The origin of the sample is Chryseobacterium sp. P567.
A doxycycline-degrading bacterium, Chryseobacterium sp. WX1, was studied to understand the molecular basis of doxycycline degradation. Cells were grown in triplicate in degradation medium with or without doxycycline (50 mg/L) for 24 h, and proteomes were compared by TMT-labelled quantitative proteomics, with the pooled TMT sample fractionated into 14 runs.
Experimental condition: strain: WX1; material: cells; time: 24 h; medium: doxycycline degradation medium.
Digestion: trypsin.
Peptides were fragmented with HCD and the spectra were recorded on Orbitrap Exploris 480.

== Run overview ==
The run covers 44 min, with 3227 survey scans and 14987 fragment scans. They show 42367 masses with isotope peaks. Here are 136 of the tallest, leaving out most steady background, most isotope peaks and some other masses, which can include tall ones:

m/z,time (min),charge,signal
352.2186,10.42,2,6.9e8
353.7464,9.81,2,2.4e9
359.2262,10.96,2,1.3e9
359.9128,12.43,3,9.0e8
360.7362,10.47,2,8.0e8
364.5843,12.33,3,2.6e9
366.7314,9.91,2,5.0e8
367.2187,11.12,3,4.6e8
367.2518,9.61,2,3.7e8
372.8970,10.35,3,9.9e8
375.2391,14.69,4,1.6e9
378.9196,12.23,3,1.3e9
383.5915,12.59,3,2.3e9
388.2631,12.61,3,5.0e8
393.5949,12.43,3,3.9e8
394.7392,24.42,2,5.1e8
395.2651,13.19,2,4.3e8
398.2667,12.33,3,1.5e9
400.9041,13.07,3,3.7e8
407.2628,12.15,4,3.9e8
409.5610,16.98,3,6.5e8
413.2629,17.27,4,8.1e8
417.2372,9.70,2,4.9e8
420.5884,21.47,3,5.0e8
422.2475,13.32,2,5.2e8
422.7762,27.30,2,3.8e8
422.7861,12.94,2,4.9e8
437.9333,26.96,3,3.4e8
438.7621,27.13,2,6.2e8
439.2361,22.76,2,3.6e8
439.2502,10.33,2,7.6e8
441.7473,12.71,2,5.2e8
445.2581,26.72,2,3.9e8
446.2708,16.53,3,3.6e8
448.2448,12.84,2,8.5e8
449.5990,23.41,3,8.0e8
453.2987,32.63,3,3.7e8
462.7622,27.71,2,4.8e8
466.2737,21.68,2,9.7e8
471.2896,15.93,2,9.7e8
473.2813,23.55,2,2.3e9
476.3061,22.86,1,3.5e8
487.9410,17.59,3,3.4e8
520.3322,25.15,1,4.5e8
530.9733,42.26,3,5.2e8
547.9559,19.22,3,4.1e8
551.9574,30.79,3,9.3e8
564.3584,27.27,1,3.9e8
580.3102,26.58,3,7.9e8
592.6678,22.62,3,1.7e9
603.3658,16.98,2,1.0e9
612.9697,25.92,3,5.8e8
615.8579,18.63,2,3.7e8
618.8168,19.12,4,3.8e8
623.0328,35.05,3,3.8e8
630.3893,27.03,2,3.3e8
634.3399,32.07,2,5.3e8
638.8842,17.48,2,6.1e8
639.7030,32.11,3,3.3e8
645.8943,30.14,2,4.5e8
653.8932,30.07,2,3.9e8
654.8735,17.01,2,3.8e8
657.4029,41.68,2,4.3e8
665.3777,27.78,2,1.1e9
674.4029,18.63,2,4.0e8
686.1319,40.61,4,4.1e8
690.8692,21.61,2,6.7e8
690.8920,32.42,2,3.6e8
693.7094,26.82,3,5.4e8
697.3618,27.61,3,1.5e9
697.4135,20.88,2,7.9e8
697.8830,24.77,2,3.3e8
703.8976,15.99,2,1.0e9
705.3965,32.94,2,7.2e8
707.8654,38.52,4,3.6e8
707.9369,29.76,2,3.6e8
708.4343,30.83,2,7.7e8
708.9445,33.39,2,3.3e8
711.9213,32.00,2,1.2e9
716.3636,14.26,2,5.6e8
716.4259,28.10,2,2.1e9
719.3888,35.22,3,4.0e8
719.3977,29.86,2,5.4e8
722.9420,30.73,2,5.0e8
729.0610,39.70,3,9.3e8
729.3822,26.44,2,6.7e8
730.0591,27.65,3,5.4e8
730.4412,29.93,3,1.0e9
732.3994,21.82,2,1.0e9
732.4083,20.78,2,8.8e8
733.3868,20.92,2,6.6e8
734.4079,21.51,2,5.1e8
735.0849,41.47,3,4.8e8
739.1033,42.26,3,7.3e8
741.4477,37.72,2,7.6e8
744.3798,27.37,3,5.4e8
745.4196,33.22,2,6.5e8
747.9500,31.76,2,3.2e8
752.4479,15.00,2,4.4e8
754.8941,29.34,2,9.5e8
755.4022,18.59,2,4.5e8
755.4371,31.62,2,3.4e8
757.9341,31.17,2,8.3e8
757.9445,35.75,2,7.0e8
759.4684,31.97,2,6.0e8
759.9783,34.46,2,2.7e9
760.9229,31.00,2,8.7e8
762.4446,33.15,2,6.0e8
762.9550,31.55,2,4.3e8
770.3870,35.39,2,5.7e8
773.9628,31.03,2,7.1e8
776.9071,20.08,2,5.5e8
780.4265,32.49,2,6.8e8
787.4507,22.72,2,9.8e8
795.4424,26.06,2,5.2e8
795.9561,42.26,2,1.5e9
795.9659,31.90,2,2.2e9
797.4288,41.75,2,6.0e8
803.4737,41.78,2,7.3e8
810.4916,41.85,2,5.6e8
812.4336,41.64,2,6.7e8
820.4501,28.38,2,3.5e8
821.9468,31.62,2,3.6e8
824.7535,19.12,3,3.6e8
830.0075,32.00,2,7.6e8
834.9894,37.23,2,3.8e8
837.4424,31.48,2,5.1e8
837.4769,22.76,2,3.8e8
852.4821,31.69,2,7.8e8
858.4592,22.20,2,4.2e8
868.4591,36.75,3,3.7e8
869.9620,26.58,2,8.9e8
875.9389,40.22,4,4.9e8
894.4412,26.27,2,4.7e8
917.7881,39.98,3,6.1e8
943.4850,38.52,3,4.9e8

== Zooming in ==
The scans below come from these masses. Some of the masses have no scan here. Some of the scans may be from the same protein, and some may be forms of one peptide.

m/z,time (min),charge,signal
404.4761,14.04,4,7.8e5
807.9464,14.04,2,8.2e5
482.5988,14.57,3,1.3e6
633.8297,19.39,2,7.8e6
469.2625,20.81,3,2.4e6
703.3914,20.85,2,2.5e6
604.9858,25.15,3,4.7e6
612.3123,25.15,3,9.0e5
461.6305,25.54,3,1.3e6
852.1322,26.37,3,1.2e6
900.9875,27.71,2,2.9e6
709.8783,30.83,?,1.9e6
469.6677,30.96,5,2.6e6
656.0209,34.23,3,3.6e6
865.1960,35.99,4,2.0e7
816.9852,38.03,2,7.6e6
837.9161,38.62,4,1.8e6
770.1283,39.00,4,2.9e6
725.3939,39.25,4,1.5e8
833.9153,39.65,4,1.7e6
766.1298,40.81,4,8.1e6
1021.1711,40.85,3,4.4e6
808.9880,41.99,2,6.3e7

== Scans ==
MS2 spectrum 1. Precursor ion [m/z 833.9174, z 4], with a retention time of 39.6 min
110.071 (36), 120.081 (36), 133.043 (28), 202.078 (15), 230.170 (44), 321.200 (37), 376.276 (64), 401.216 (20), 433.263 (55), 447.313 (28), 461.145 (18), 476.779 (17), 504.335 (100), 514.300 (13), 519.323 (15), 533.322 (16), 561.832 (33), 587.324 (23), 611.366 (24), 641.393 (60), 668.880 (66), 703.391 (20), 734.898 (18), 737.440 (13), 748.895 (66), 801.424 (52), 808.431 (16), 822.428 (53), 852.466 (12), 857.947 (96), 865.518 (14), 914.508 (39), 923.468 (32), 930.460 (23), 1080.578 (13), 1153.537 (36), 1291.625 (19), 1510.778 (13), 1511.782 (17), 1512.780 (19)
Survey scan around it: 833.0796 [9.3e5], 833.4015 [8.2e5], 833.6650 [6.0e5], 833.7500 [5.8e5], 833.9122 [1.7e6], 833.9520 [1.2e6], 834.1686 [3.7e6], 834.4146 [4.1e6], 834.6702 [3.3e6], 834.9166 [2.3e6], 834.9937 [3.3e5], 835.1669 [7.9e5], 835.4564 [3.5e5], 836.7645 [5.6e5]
ID: (+229.16)-K(+229.16)YDSIGVDC(+57.02)FAMC(+57.02)ANDILC(+57.02)HGAK(+229.16) - almost certain
Ions assigned:
504.335,y3
857.947,b11++
748.895,b9++
668.880,b8++
376.276,y1
641.393,y4
433.263,b3++
822.428,b10++
801.424,y5
230.170,cleaved tag
914.508,y6
321.200,y4++
1153.537,b16++
120.081,Imm-F
110.071,Imm-H
561.832,b6++
923.468,b12++
133.043,Imm-C(cam)
447.313,y2
611.366,b7++
401.216,y5++
461.145,internal-C(+57.02)AND
476.779,b4++
533.322,b5++
865.518,b3
514.300,y7++

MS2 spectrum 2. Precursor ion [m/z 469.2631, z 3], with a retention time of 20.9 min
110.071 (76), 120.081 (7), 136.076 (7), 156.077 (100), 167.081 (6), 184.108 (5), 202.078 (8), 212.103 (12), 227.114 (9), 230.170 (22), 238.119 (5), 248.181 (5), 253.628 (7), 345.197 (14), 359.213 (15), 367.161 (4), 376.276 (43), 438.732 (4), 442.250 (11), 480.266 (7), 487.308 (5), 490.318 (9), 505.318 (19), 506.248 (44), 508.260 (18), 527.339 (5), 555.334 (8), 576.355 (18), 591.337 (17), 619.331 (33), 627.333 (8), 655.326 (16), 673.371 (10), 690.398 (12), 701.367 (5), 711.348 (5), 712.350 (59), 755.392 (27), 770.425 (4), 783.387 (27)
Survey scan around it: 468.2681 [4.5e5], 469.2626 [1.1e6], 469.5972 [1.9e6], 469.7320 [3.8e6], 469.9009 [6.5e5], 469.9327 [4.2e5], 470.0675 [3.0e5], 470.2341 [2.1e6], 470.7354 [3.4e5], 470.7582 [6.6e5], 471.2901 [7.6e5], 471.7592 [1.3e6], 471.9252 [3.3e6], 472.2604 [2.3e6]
ID: (+229.16)-EM(+15.99)LPNAEK(+229.16) - almost certain
Ions assigned:
506.248,b2
376.276,y1
619.331,b3
230.170,cleaved tag
505.318,y2
576.355,y3
591.337,a3
359.213,b1
690.398,y4
442.250,b2-CH4SO
673.371,y4-NH3
555.334,b3-CH4SO
487.308,y2-H2O
770.425,y5-NH3

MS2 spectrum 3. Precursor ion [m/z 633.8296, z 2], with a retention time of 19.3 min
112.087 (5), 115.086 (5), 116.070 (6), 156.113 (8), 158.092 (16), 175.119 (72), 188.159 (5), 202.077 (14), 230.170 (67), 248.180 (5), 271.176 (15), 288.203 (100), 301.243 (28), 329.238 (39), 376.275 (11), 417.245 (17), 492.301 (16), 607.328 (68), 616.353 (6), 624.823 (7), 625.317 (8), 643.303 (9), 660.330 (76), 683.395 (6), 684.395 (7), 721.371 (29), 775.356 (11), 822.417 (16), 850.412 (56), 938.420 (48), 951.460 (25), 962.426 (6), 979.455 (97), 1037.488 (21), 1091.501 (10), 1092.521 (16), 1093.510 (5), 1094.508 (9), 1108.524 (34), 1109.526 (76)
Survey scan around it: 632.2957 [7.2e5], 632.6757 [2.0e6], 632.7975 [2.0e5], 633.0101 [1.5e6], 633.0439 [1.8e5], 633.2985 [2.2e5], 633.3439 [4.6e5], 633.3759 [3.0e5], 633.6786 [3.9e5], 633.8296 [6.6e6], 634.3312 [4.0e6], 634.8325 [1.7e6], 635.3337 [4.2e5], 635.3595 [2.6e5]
ID: (+229.16)-VYDNEEIR - almost certain
Ions assigned:
288.203,y2
979.455,b6
660.330,y5
175.119,y1
607.328,b3
230.170,cleaved tag
850.412,b5
938.420,y7
329.238,b1
721.371,b4
301.243,a1
951.460,a6
417.245,y3
822.417,a5
492.301,b2
158.092,y1-NH3
271.176,y2-NH3
775.356,y6
643.303,y5-NH3
625.317,parent-NH3++
624.823,parent-H2O++
962.426,b6-NH3
112.087,Imm-R-NH3

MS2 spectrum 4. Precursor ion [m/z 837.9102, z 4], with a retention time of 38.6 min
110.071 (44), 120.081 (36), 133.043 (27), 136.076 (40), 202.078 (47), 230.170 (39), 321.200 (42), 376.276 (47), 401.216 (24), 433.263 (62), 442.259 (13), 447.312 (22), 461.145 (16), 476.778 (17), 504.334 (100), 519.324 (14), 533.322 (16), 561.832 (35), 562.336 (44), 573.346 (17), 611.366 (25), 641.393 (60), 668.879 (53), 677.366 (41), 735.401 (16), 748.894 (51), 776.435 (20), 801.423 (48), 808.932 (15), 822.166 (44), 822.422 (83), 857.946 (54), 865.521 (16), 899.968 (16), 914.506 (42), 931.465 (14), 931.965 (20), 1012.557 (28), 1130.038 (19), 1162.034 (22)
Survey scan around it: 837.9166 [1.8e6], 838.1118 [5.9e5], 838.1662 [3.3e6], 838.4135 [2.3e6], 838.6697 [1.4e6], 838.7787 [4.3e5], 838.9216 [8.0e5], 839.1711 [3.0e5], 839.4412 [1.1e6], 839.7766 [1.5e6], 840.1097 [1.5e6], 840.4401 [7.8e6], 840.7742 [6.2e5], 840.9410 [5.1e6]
Relative to scan 1, this peptide measures about 15.97 Da heavier. Shared peaks include that scan's y1, y2, y3, y4, y4++, y5, y5++ and y6. Shifted by that mass, divided by the ion's charge: that scan's b12++ to 931.465.
ID: (+229.16)-K(+229.16)YDSIGVDC(+57.02)FAM(+15.99)C(+57.02)ANDILC(+57.02)HGAK(+229.16) - highly likely
Ions assigned:
504.334,y3
822.422,b10++
433.263,b3++
641.393,y4
857.946,b11++
668.879,b8++
748.894,b9++
801.423,y5
376.276,y1
110.071,Imm-H
562.336,b6++ isotope
321.200,y4++
914.506,y6
136.076,Imm-Y
230.170,cleaved tag
120.081,Imm-F
561.832,b6++
133.043,Imm-C(cam)
611.366,b7++
401.216,y5++
447.312,y2
931.965,b12++ isotope
476.778,b4++
461.145,internal-C(+57.02)AND
533.322,b5++
865.521,b3
931.465,b12++

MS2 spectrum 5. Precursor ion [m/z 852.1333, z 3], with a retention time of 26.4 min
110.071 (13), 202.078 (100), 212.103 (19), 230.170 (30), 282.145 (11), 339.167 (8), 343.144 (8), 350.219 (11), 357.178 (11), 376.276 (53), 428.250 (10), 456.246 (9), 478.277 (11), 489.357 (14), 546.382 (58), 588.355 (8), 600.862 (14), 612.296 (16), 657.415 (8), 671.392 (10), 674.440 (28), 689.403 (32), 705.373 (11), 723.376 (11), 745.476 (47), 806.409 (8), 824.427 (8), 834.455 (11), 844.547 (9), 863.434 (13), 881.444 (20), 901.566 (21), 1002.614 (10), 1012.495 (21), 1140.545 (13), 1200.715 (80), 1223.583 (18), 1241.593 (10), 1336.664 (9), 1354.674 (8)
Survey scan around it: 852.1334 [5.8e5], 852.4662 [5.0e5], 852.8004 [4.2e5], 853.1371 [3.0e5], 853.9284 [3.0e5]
ID: IVHQSSATGMQTIPTTGVAQGIK(+229.16) - almost certain
Ions assigned:
1200.715,y10
546.382,y3
376.276,y1
745.476,y5
230.170,cleaved tag
674.440,y4
901.566,y7
1012.495,b10
881.444,b9
1223.583,b12-H2O
612.296,b12-H2O++
489.357,y2
600.862,y10++
1140.545,b11
863.434,b9-H2O
110.071,Imm-H
723.376,b7
350.219,b3
357.178,internal-PTTG
478.277,b4
705.373,b7-H2O
1241.593,b12
1002.614,y8
844.547,y6
1336.664,b13-H2O
456.246,internal-PTTGV
1354.674,b13
824.427,b8
806.409,b8-H2O

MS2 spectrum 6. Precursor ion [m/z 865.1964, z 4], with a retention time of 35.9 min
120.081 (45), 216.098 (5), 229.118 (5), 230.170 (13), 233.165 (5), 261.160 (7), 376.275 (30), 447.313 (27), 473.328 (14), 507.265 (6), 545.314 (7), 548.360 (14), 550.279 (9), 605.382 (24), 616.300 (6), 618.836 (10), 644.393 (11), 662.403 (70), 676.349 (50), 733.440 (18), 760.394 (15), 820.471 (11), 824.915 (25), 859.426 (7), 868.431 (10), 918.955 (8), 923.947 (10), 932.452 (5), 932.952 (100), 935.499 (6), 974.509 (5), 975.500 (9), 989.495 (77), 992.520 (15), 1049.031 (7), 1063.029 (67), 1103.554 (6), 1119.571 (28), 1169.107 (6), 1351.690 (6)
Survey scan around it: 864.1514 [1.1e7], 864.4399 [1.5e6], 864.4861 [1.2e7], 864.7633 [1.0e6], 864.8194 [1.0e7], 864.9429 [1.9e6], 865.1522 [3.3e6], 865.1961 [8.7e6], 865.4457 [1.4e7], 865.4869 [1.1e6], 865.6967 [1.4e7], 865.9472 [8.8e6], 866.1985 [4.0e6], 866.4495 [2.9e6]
ID: (+229.16)-LSDC(+57.02)SSK(+229.16)DPAESEIFLVEGDSAGGTAK(+229.16) - about even / (+229.16)-LSDC(+57.02)SSK(+229.16)DPAESELFLVEGDSAGGTAK(+229.16) - about even
Ions assigned (top candidate):
932.952,b13++
989.495,b14++
662.403,y5
1063.029,b15++
676.349,b8++
120.081,Imm-F
376.275,y1
1119.571,b16++
447.313,y2
824.915,b11++
605.382,y4
733.440,y6
760.394,b10++
992.520,y9
548.360,y3
230.170,cleaved tag
820.471,y7
644.393,y5-H2O
923.947,b13-H2O++
618.836,b7++
868.431,b12++
975.500,y9-NH3
545.314,b3
261.160,internal-IF
859.426,b12-H2O++
1351.690,b8
935.499,y8
1169.107,b17++
1103.554,y10-H2O
233.165,internal-IF-CO
229.118,internal-VE
974.509,y9-H2O
216.098,internal-SAG

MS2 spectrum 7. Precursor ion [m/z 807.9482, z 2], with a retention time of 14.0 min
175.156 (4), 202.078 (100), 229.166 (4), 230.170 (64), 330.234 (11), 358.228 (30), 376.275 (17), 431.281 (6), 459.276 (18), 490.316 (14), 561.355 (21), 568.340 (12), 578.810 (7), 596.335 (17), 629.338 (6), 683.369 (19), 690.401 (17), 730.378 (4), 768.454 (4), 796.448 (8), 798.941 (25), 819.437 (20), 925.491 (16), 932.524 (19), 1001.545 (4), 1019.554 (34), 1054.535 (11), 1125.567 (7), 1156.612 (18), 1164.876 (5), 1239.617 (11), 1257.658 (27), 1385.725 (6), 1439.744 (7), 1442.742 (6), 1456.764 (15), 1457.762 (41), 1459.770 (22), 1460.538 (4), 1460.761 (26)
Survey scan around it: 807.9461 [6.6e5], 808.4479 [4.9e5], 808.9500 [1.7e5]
ID: (+229.16)-QTHSLEEANK(+229.16) - almost certain
Ions assigned:
230.170,cleaved tag
1019.554,y7
358.228,b1
1257.658,y9
798.941,parent-H2O++
561.355,y3
819.437,y5
683.369,b4
932.524,y6
1156.612,y8
459.276,b2
376.275,y1
596.335,b3
690.401,y4
925.491,b6
490.316,y2
568.340,a3
1239.617,b9
330.234,a1
1054.535,b7
796.448,b5
1125.567,b8
578.810,y8++
431.281,a2
629.338,y9++
1001.545,y7-H2O
768.454,a5

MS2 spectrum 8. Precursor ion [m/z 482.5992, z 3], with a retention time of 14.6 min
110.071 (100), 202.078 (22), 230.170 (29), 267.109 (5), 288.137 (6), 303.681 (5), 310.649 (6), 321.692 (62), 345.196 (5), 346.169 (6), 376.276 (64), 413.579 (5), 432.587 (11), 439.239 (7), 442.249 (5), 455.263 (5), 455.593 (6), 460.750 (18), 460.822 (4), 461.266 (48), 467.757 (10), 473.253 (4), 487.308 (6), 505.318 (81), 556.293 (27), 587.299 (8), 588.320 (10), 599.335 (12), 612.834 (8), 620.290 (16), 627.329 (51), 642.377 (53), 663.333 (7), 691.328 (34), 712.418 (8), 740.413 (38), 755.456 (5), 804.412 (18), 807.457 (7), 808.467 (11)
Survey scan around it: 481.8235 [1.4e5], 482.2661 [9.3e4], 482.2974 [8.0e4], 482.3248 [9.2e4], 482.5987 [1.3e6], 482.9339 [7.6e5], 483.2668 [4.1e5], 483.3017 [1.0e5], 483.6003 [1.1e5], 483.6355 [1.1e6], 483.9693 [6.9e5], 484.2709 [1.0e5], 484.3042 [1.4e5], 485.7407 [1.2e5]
ID: (+229.16)-M(+15.99)ENALHEK(+229.16) - almost certain
Ions assigned:
110.071,Imm-H
505.318,y2
376.276,y1
321.692,y3++
642.377,y3
627.329,b4-CH4SO
461.266,parent-CH4SO+++
740.413,b5-CH4SO
691.328,b4
230.170,cleaved tag
556.293,b3-CH4SO
804.412,b5
620.290,b3
663.333,a4
487.308,y2-H2O
267.109,internal-HE
442.249,b2-CH4SO
755.456,y4

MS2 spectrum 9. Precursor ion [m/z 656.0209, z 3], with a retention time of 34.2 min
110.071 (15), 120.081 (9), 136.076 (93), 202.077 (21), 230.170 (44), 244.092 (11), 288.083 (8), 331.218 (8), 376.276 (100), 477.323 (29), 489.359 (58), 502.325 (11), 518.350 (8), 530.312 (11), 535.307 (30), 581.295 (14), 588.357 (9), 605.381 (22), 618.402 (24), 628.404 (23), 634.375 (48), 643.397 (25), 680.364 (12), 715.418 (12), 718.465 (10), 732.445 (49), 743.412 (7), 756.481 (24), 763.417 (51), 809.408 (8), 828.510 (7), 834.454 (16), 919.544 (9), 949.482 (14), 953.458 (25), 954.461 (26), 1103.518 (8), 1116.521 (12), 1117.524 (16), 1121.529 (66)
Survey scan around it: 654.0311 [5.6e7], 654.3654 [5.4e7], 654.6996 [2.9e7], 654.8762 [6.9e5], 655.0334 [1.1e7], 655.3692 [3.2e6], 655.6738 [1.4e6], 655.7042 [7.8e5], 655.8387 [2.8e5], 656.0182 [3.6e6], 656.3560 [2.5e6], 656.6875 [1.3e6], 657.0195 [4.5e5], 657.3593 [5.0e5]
ID: (+229.16)-TFGVEADGDINELK(+229.16) - almost certain
Ions assigned:
376.276,y1
1121.529,b9
489.359,y2
763.417,b5
732.445,y4
634.375,b4
230.170,cleaved tag
535.307,b3
618.402,y3
834.454,b6
949.482,b7
715.418,y4-NH3
244.092,internal-NE
120.081,Imm-F
1103.518,b9-H2O
288.083,internal-DGD
331.218,b1
828.510,y5-NH3

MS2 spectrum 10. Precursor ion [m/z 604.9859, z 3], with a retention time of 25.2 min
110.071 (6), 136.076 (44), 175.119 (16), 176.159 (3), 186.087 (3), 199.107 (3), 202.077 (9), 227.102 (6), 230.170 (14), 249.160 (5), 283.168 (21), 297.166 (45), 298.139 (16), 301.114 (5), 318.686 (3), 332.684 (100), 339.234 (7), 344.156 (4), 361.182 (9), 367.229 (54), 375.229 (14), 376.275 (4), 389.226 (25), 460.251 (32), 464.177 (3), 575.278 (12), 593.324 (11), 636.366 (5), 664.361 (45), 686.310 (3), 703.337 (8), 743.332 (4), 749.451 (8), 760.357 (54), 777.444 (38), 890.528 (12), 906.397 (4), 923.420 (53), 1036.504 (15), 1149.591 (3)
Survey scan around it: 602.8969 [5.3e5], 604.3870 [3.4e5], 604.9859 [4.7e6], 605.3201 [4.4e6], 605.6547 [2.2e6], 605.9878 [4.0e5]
ID: (+229.16)-HPEALLYGQDVGER - almost certain
Ions assigned:
332.684,b4++
760.357,y7
367.229,b1
923.420,y8
297.166,b3++
664.361,b4
136.076,Imm-Y
777.444,b5
460.251,y4
389.226,b5++
298.139,internal-PEA
175.119,y1
1036.504,y9
230.170,cleaved tag
890.528,b6
575.278,y5
593.324,b3
361.182,y3
703.337,y6
749.451,a5
339.234,a1
110.071,Imm-H
227.102,internal-PE
636.366,a4
301.114,internal-GQD
743.332,y7-NH3
344.156,y3-NH3
906.397,y8-NH3
464.177,internal-YGQD
686.310,y6-NH3
1149.591,y10
199.107,internal-PE-CO
186.087,internal-GQ

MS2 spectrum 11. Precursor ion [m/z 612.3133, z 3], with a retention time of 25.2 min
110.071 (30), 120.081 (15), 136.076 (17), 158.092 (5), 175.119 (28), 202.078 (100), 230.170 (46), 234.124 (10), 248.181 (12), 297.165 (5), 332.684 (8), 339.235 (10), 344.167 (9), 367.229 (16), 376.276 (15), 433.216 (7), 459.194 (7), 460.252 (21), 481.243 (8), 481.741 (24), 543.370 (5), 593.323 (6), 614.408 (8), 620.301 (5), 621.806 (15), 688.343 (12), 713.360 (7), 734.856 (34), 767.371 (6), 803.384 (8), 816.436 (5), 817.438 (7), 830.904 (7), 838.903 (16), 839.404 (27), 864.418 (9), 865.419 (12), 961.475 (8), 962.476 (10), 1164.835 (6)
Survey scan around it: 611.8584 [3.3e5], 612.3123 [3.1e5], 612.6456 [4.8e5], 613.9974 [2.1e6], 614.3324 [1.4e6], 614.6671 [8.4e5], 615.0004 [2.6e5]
ID: (+229.16)-HPEALLYGQDVGER and a sodium ion in place of a proton (+21.982 Da), position not fixed by the fragments - about even
Ions assigned:
230.170,cleaved tag
734.856,y13++
110.071,Imm-H
175.119,y1
460.252,y4
136.076,Imm-Y
367.229,b1
621.806,y11++
688.343,b10++
339.235,a1
332.684,b4++
830.904,b13++
593.323,b3
297.165,b3++
158.092,y1-NH3

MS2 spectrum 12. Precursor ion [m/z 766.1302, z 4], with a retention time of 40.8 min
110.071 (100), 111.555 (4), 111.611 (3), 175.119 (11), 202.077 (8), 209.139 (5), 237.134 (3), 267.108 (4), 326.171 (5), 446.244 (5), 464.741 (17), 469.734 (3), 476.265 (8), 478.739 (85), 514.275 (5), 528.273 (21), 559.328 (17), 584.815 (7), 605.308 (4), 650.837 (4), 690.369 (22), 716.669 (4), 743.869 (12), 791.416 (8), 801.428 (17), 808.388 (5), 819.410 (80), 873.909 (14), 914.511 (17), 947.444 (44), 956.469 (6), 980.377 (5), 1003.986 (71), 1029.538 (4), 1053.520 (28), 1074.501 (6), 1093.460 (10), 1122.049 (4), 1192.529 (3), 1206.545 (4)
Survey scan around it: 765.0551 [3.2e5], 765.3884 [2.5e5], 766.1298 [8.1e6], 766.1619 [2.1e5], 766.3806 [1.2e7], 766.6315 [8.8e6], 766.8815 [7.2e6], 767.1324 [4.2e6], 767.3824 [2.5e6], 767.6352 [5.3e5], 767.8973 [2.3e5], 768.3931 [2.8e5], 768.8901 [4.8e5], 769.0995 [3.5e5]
ID: (+229.16)-ESIMEHVIFMEGERDDIPVEVAMR - almost certain
Ions assigned:
110.071,Imm-H
478.739,b6++
819.410,b5
1003.986,y17++
947.444,y16++
1053.520,y18++
690.369,b4
528.273,b7++
914.511,y8
559.328,b3
801.428,y7
873.909,y15++
743.869,y13++
175.119,y1
476.265,y4
791.416,a5
584.815,b8++
956.469,b6
1074.501,b16++
808.388,y14++
446.244,b2
209.139,internal-HV-CO
326.171,internal-DIP
650.837,y11++
605.308,y5
716.669,b16+++
267.108,internal-EH
1122.049,y19++
1029.538,y9
237.134,internal-HV
469.734,b6-H2O++

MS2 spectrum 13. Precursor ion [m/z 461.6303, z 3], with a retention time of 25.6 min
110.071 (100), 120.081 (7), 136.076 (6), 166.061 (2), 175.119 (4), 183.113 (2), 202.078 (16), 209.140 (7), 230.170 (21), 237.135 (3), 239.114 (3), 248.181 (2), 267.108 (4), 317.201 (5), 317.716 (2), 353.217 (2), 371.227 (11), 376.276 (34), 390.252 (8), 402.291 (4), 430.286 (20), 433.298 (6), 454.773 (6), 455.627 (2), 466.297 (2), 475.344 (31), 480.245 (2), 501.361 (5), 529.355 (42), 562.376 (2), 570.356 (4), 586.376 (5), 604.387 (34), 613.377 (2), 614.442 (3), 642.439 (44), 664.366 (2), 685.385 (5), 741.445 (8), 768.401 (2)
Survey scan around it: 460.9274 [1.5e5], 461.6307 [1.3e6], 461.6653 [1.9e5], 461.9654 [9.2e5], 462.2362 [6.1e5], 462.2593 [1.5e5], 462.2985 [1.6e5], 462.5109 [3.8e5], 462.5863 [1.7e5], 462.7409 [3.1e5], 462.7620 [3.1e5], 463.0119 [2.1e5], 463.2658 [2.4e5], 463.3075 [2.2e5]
ID: (+229.16)-VISIHDIK(+229.16) - about even
Ions assigned:
110.071,Imm-H
642.439,b4
529.355,b3
604.387,y3
376.276,y1
230.170,cleaved tag
371.227,y4++
741.445,y4
390.252,b5++
586.376,y3-H2O
501.361,a3
614.442,a4
455.627,parent-H2O+++

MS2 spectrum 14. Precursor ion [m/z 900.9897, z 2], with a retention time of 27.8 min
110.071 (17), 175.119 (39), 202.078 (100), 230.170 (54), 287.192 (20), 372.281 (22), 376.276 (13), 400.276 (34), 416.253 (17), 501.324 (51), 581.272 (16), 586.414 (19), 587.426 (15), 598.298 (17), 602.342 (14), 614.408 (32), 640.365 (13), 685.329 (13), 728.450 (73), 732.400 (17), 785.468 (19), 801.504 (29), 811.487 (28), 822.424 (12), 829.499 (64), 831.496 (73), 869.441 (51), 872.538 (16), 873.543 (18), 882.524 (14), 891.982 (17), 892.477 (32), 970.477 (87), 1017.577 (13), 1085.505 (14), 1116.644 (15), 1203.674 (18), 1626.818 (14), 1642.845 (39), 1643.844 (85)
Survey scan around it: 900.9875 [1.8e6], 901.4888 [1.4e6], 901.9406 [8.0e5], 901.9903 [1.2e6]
ID: (+229.16)-K(+229.16)EDWVSPYYR - almost certain
Ions assigned:
970.477,y7
831.496,b3
230.170,cleaved tag
175.119,y1
892.477,parent-NH3++
1203.674,b6
598.298,y4
891.982,parent-H2O++
732.400,b8++
581.272,y4-NH3
1116.644,b5
587.426,b1
602.342,b6++
1085.505,y8
1017.577,b4
685.329,y5

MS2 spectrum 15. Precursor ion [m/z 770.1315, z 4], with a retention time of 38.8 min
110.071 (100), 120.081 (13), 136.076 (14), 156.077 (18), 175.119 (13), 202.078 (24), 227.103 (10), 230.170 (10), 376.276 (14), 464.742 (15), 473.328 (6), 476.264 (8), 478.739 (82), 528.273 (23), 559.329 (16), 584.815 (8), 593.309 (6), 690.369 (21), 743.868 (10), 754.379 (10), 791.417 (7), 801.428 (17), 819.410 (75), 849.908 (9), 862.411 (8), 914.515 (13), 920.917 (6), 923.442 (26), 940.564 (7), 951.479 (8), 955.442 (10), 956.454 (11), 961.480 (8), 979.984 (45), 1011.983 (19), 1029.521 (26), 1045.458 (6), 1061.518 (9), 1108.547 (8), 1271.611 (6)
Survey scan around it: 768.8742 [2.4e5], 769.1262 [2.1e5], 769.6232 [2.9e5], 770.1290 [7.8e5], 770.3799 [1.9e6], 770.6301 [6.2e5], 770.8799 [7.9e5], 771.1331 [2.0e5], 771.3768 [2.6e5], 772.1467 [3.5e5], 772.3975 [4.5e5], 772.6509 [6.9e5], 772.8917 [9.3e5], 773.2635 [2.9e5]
Compared with scan 12, this peptide measures about 16.01 Da heavier. The peaks in common include scan 12's b6++, b7++, b8++, y1, y4, y7, y8 and y13++. Moved by the same mass, divided by the ion's charge: that scan's y16++ to 955.442, y17++ to 1011.983, y18++ to 1061.518.
ID: (+229.16)-ESIMEHVIFM(+15.99)EGERDDIPVEVAMR - almost certain
Ions assigned:
110.071,Imm-H
478.739,b6++
819.410,b5
979.984,y17-CH4SO++
923.442,y16-CH4SO++
1029.521,y18-CH4SO++
528.273,b7++
690.369,b4
1011.983,y17++
801.428,y7
559.329,b3
175.119,y1
120.081,Imm-F
914.515,y8
230.170,cleaved tag
743.868,y13++
955.442,y16++
1061.518,y18++
476.264,y4
584.815,b8++
791.417,a5

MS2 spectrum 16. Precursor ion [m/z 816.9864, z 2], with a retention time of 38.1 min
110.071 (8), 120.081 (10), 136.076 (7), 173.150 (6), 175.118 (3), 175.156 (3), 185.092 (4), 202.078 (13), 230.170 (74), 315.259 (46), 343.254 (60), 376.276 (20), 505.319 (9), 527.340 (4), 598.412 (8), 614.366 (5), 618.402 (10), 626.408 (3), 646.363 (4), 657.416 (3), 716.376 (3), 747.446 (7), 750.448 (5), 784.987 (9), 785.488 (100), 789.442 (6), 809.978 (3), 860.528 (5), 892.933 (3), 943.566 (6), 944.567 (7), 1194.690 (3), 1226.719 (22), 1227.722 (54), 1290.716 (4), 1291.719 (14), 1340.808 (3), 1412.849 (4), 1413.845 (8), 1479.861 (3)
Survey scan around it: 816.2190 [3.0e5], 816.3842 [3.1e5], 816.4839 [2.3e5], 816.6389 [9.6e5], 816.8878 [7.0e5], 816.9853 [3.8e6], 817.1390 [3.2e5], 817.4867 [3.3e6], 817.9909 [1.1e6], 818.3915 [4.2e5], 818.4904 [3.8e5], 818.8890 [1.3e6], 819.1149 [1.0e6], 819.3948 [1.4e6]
ID: (+229.16)-IPSVM(+15.99)LELEK(+229.16) - almost certain
Ions assigned:
230.170,cleaved tag
343.254,b1
315.259,a1
1226.719,y9-CH4SO
376.276,y1
618.402,y3
784.987,parent-CH4SO++
505.319,y2
598.412,a4
747.446,y4
943.566,y6-CH4SO
860.528,y5
527.340,b3
1290.716,y9
626.408,b4

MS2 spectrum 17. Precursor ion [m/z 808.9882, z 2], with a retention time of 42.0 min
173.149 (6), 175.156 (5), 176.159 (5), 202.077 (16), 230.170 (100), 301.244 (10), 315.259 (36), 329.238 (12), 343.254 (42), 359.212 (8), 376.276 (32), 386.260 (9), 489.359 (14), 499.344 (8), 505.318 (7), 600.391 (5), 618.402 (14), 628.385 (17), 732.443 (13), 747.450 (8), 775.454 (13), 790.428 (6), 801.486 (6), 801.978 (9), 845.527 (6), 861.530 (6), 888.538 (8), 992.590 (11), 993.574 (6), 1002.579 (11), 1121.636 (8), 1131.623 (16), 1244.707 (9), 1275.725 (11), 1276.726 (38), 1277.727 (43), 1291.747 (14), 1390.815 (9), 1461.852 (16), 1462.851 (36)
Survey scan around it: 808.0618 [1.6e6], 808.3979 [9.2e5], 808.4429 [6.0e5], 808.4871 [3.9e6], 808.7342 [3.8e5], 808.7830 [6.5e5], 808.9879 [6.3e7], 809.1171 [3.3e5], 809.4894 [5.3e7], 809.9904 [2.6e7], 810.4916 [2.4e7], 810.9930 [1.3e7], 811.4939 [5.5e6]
Compared with scan 16, the neutral mass is about 16.00 Da lighter. Recurring here: scan 16's b1, y1, y2, y3 and y4.
ID: (+229.16)-IPSVMLELEK(+229.16) - almost certain
Ions assigned:
230.170,cleaved tag
343.254,b1
315.259,a1
376.276,y1
618.402,y3
747.450,y4
499.344,a3
505.318,y2
600.391,y3-H2O

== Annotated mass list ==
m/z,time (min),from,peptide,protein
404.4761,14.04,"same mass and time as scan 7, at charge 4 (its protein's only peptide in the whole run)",(+229.16)-QTHSLEEANK(+229.16),Vgr family protein (A0A411DJ85) (rests on one peptide)
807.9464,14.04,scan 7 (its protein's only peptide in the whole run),(+229.16)-QTHSLEEANK(+229.16),Vgr family protein (A0A411DJ85) (rests on one peptide)
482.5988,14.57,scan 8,(+229.16)-M(+15.99)ENALHEK(+229.16),3-methyl-2-oxobutanoate dehydrogenase (2-methylpropanoyl-transferring) (A0A411DLE1)
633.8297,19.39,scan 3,(+229.16)-VYDNEEIR,gyrB
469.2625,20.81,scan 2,(+229.16)-EM(+15.99)LPNAEK(+229.16),3-methyl-2-oxobutanoate dehydrogenase (2-methylpropanoyl-transferring) (A0A411DLE1)
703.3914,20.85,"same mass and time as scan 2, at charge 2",(+229.16)-EM(+15.99)LPNAEK(+229.16),3-methyl-2-oxobutanoate dehydrogenase (2-methylpropanoyl-transferring) (A0A411DLE1)
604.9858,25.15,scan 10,(+229.16)-HPEALLYGQDVGER,3-methyl-2-oxobutanoate dehydrogenase (2-methylpropanoyl-transferring) (A0A411DLE1)
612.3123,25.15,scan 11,(+229.16)-HPEALLYGQDVGER + a sodium ion in place of a proton (+21.982 Da) (site open) (only a guess),"3-methyl-2-oxobutanoate dehydrogenase (2-methylpropanoyl-transferring) (A0A411DLE1), if the peptide is right"
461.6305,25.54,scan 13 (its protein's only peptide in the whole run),(+229.16)-VISIHDIK(+229.16) (only a guess),"Cu2+-exporting ATPase (A0A1N7QIN1), if the peptide is right (rests on one peptide)"
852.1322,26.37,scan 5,IVHQSSATGMQTIPTTGVAQGIK(+229.16),3-methyl-2-oxobutanoate dehydrogenase (2-methylpropanoyl-transferring) (A0A411DLE1)
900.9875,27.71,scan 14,(+229.16)-K(+229.16)EDWVSPYYR,3-methyl-2-oxobutanoate dehydrogenase (2-methylpropanoyl-transferring) (A0A411DLE1)
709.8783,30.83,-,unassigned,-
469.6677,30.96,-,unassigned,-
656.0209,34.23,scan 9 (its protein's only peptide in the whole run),(+229.16)-TFGVEADGDINELK(+229.16),NTF2-like N-terminal transpeptidase (A0A411DRM0) (rests on one peptide)
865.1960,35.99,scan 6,(+229.16)-LSDC(+57.02)SSK(+229.16)DPAESEIFLVEGDSAGGTAK(+229.16) (I or L uncertain),gyrB
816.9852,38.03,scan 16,(+229.16)-IPSVM(+15.99)LELEK(+229.16),purM
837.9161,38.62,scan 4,(+229.16)-K(+229.16)YDSIGVDC(+57.02)FAM(+15.99)C(+57.02)ANDILC(+57.02)HGAK(+229.16),purM
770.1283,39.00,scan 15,(+229.16)-ESIMEHVIFM(+15.99)EGERDDIPVEVAMR,gyrB
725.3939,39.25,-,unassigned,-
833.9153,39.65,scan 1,(+229.16)-K(+229.16)YDSIGVDC(+57.02)FAMC(+57.02)ANDILC(+57.02)HGAK(+229.16),purM
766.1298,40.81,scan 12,(+229.16)-ESIMEHVIFMEGERDDIPVEVAMR,gyrB
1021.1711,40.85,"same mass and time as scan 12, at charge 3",(+229.16)-ESIMEHVIFMEGERDDIPVEVAMR,gyrB
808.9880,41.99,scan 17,(+229.16)-IPSVMLELEK(+229.16),purM

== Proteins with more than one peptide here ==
- Scans 1, 4, 16 and 17: 2 peptides of Phosphoribosylformylglycinamidine cyclo-ligase (purM, A0A411DLZ8, Chryseobacterium indologenes). These scans cover residues 74-96 and 266-275 of its 330 residues.
- Scans 2, 5, 8, 10 and 14: 5 peptides of 3-methyl-2-oxobutanoate dehydrogenase (2-methylpropanoyl-transferring) (EU348_08400, A0A411DLE1, Chryseobacterium indologenes). These scans cover residues 1-8, 61-70, 117-139, 371-384 and 672-679 of its 690 residues. Scan 11 may belong here too.
- Scans 3, 6, 12 and 15: 3 peptides of DNA gyrase subunit B (gyrB, A0A411DLW2, Chryseobacterium indologenes). These scans cover residues 239-262, 412-438 and 466-473 of its 644 residues.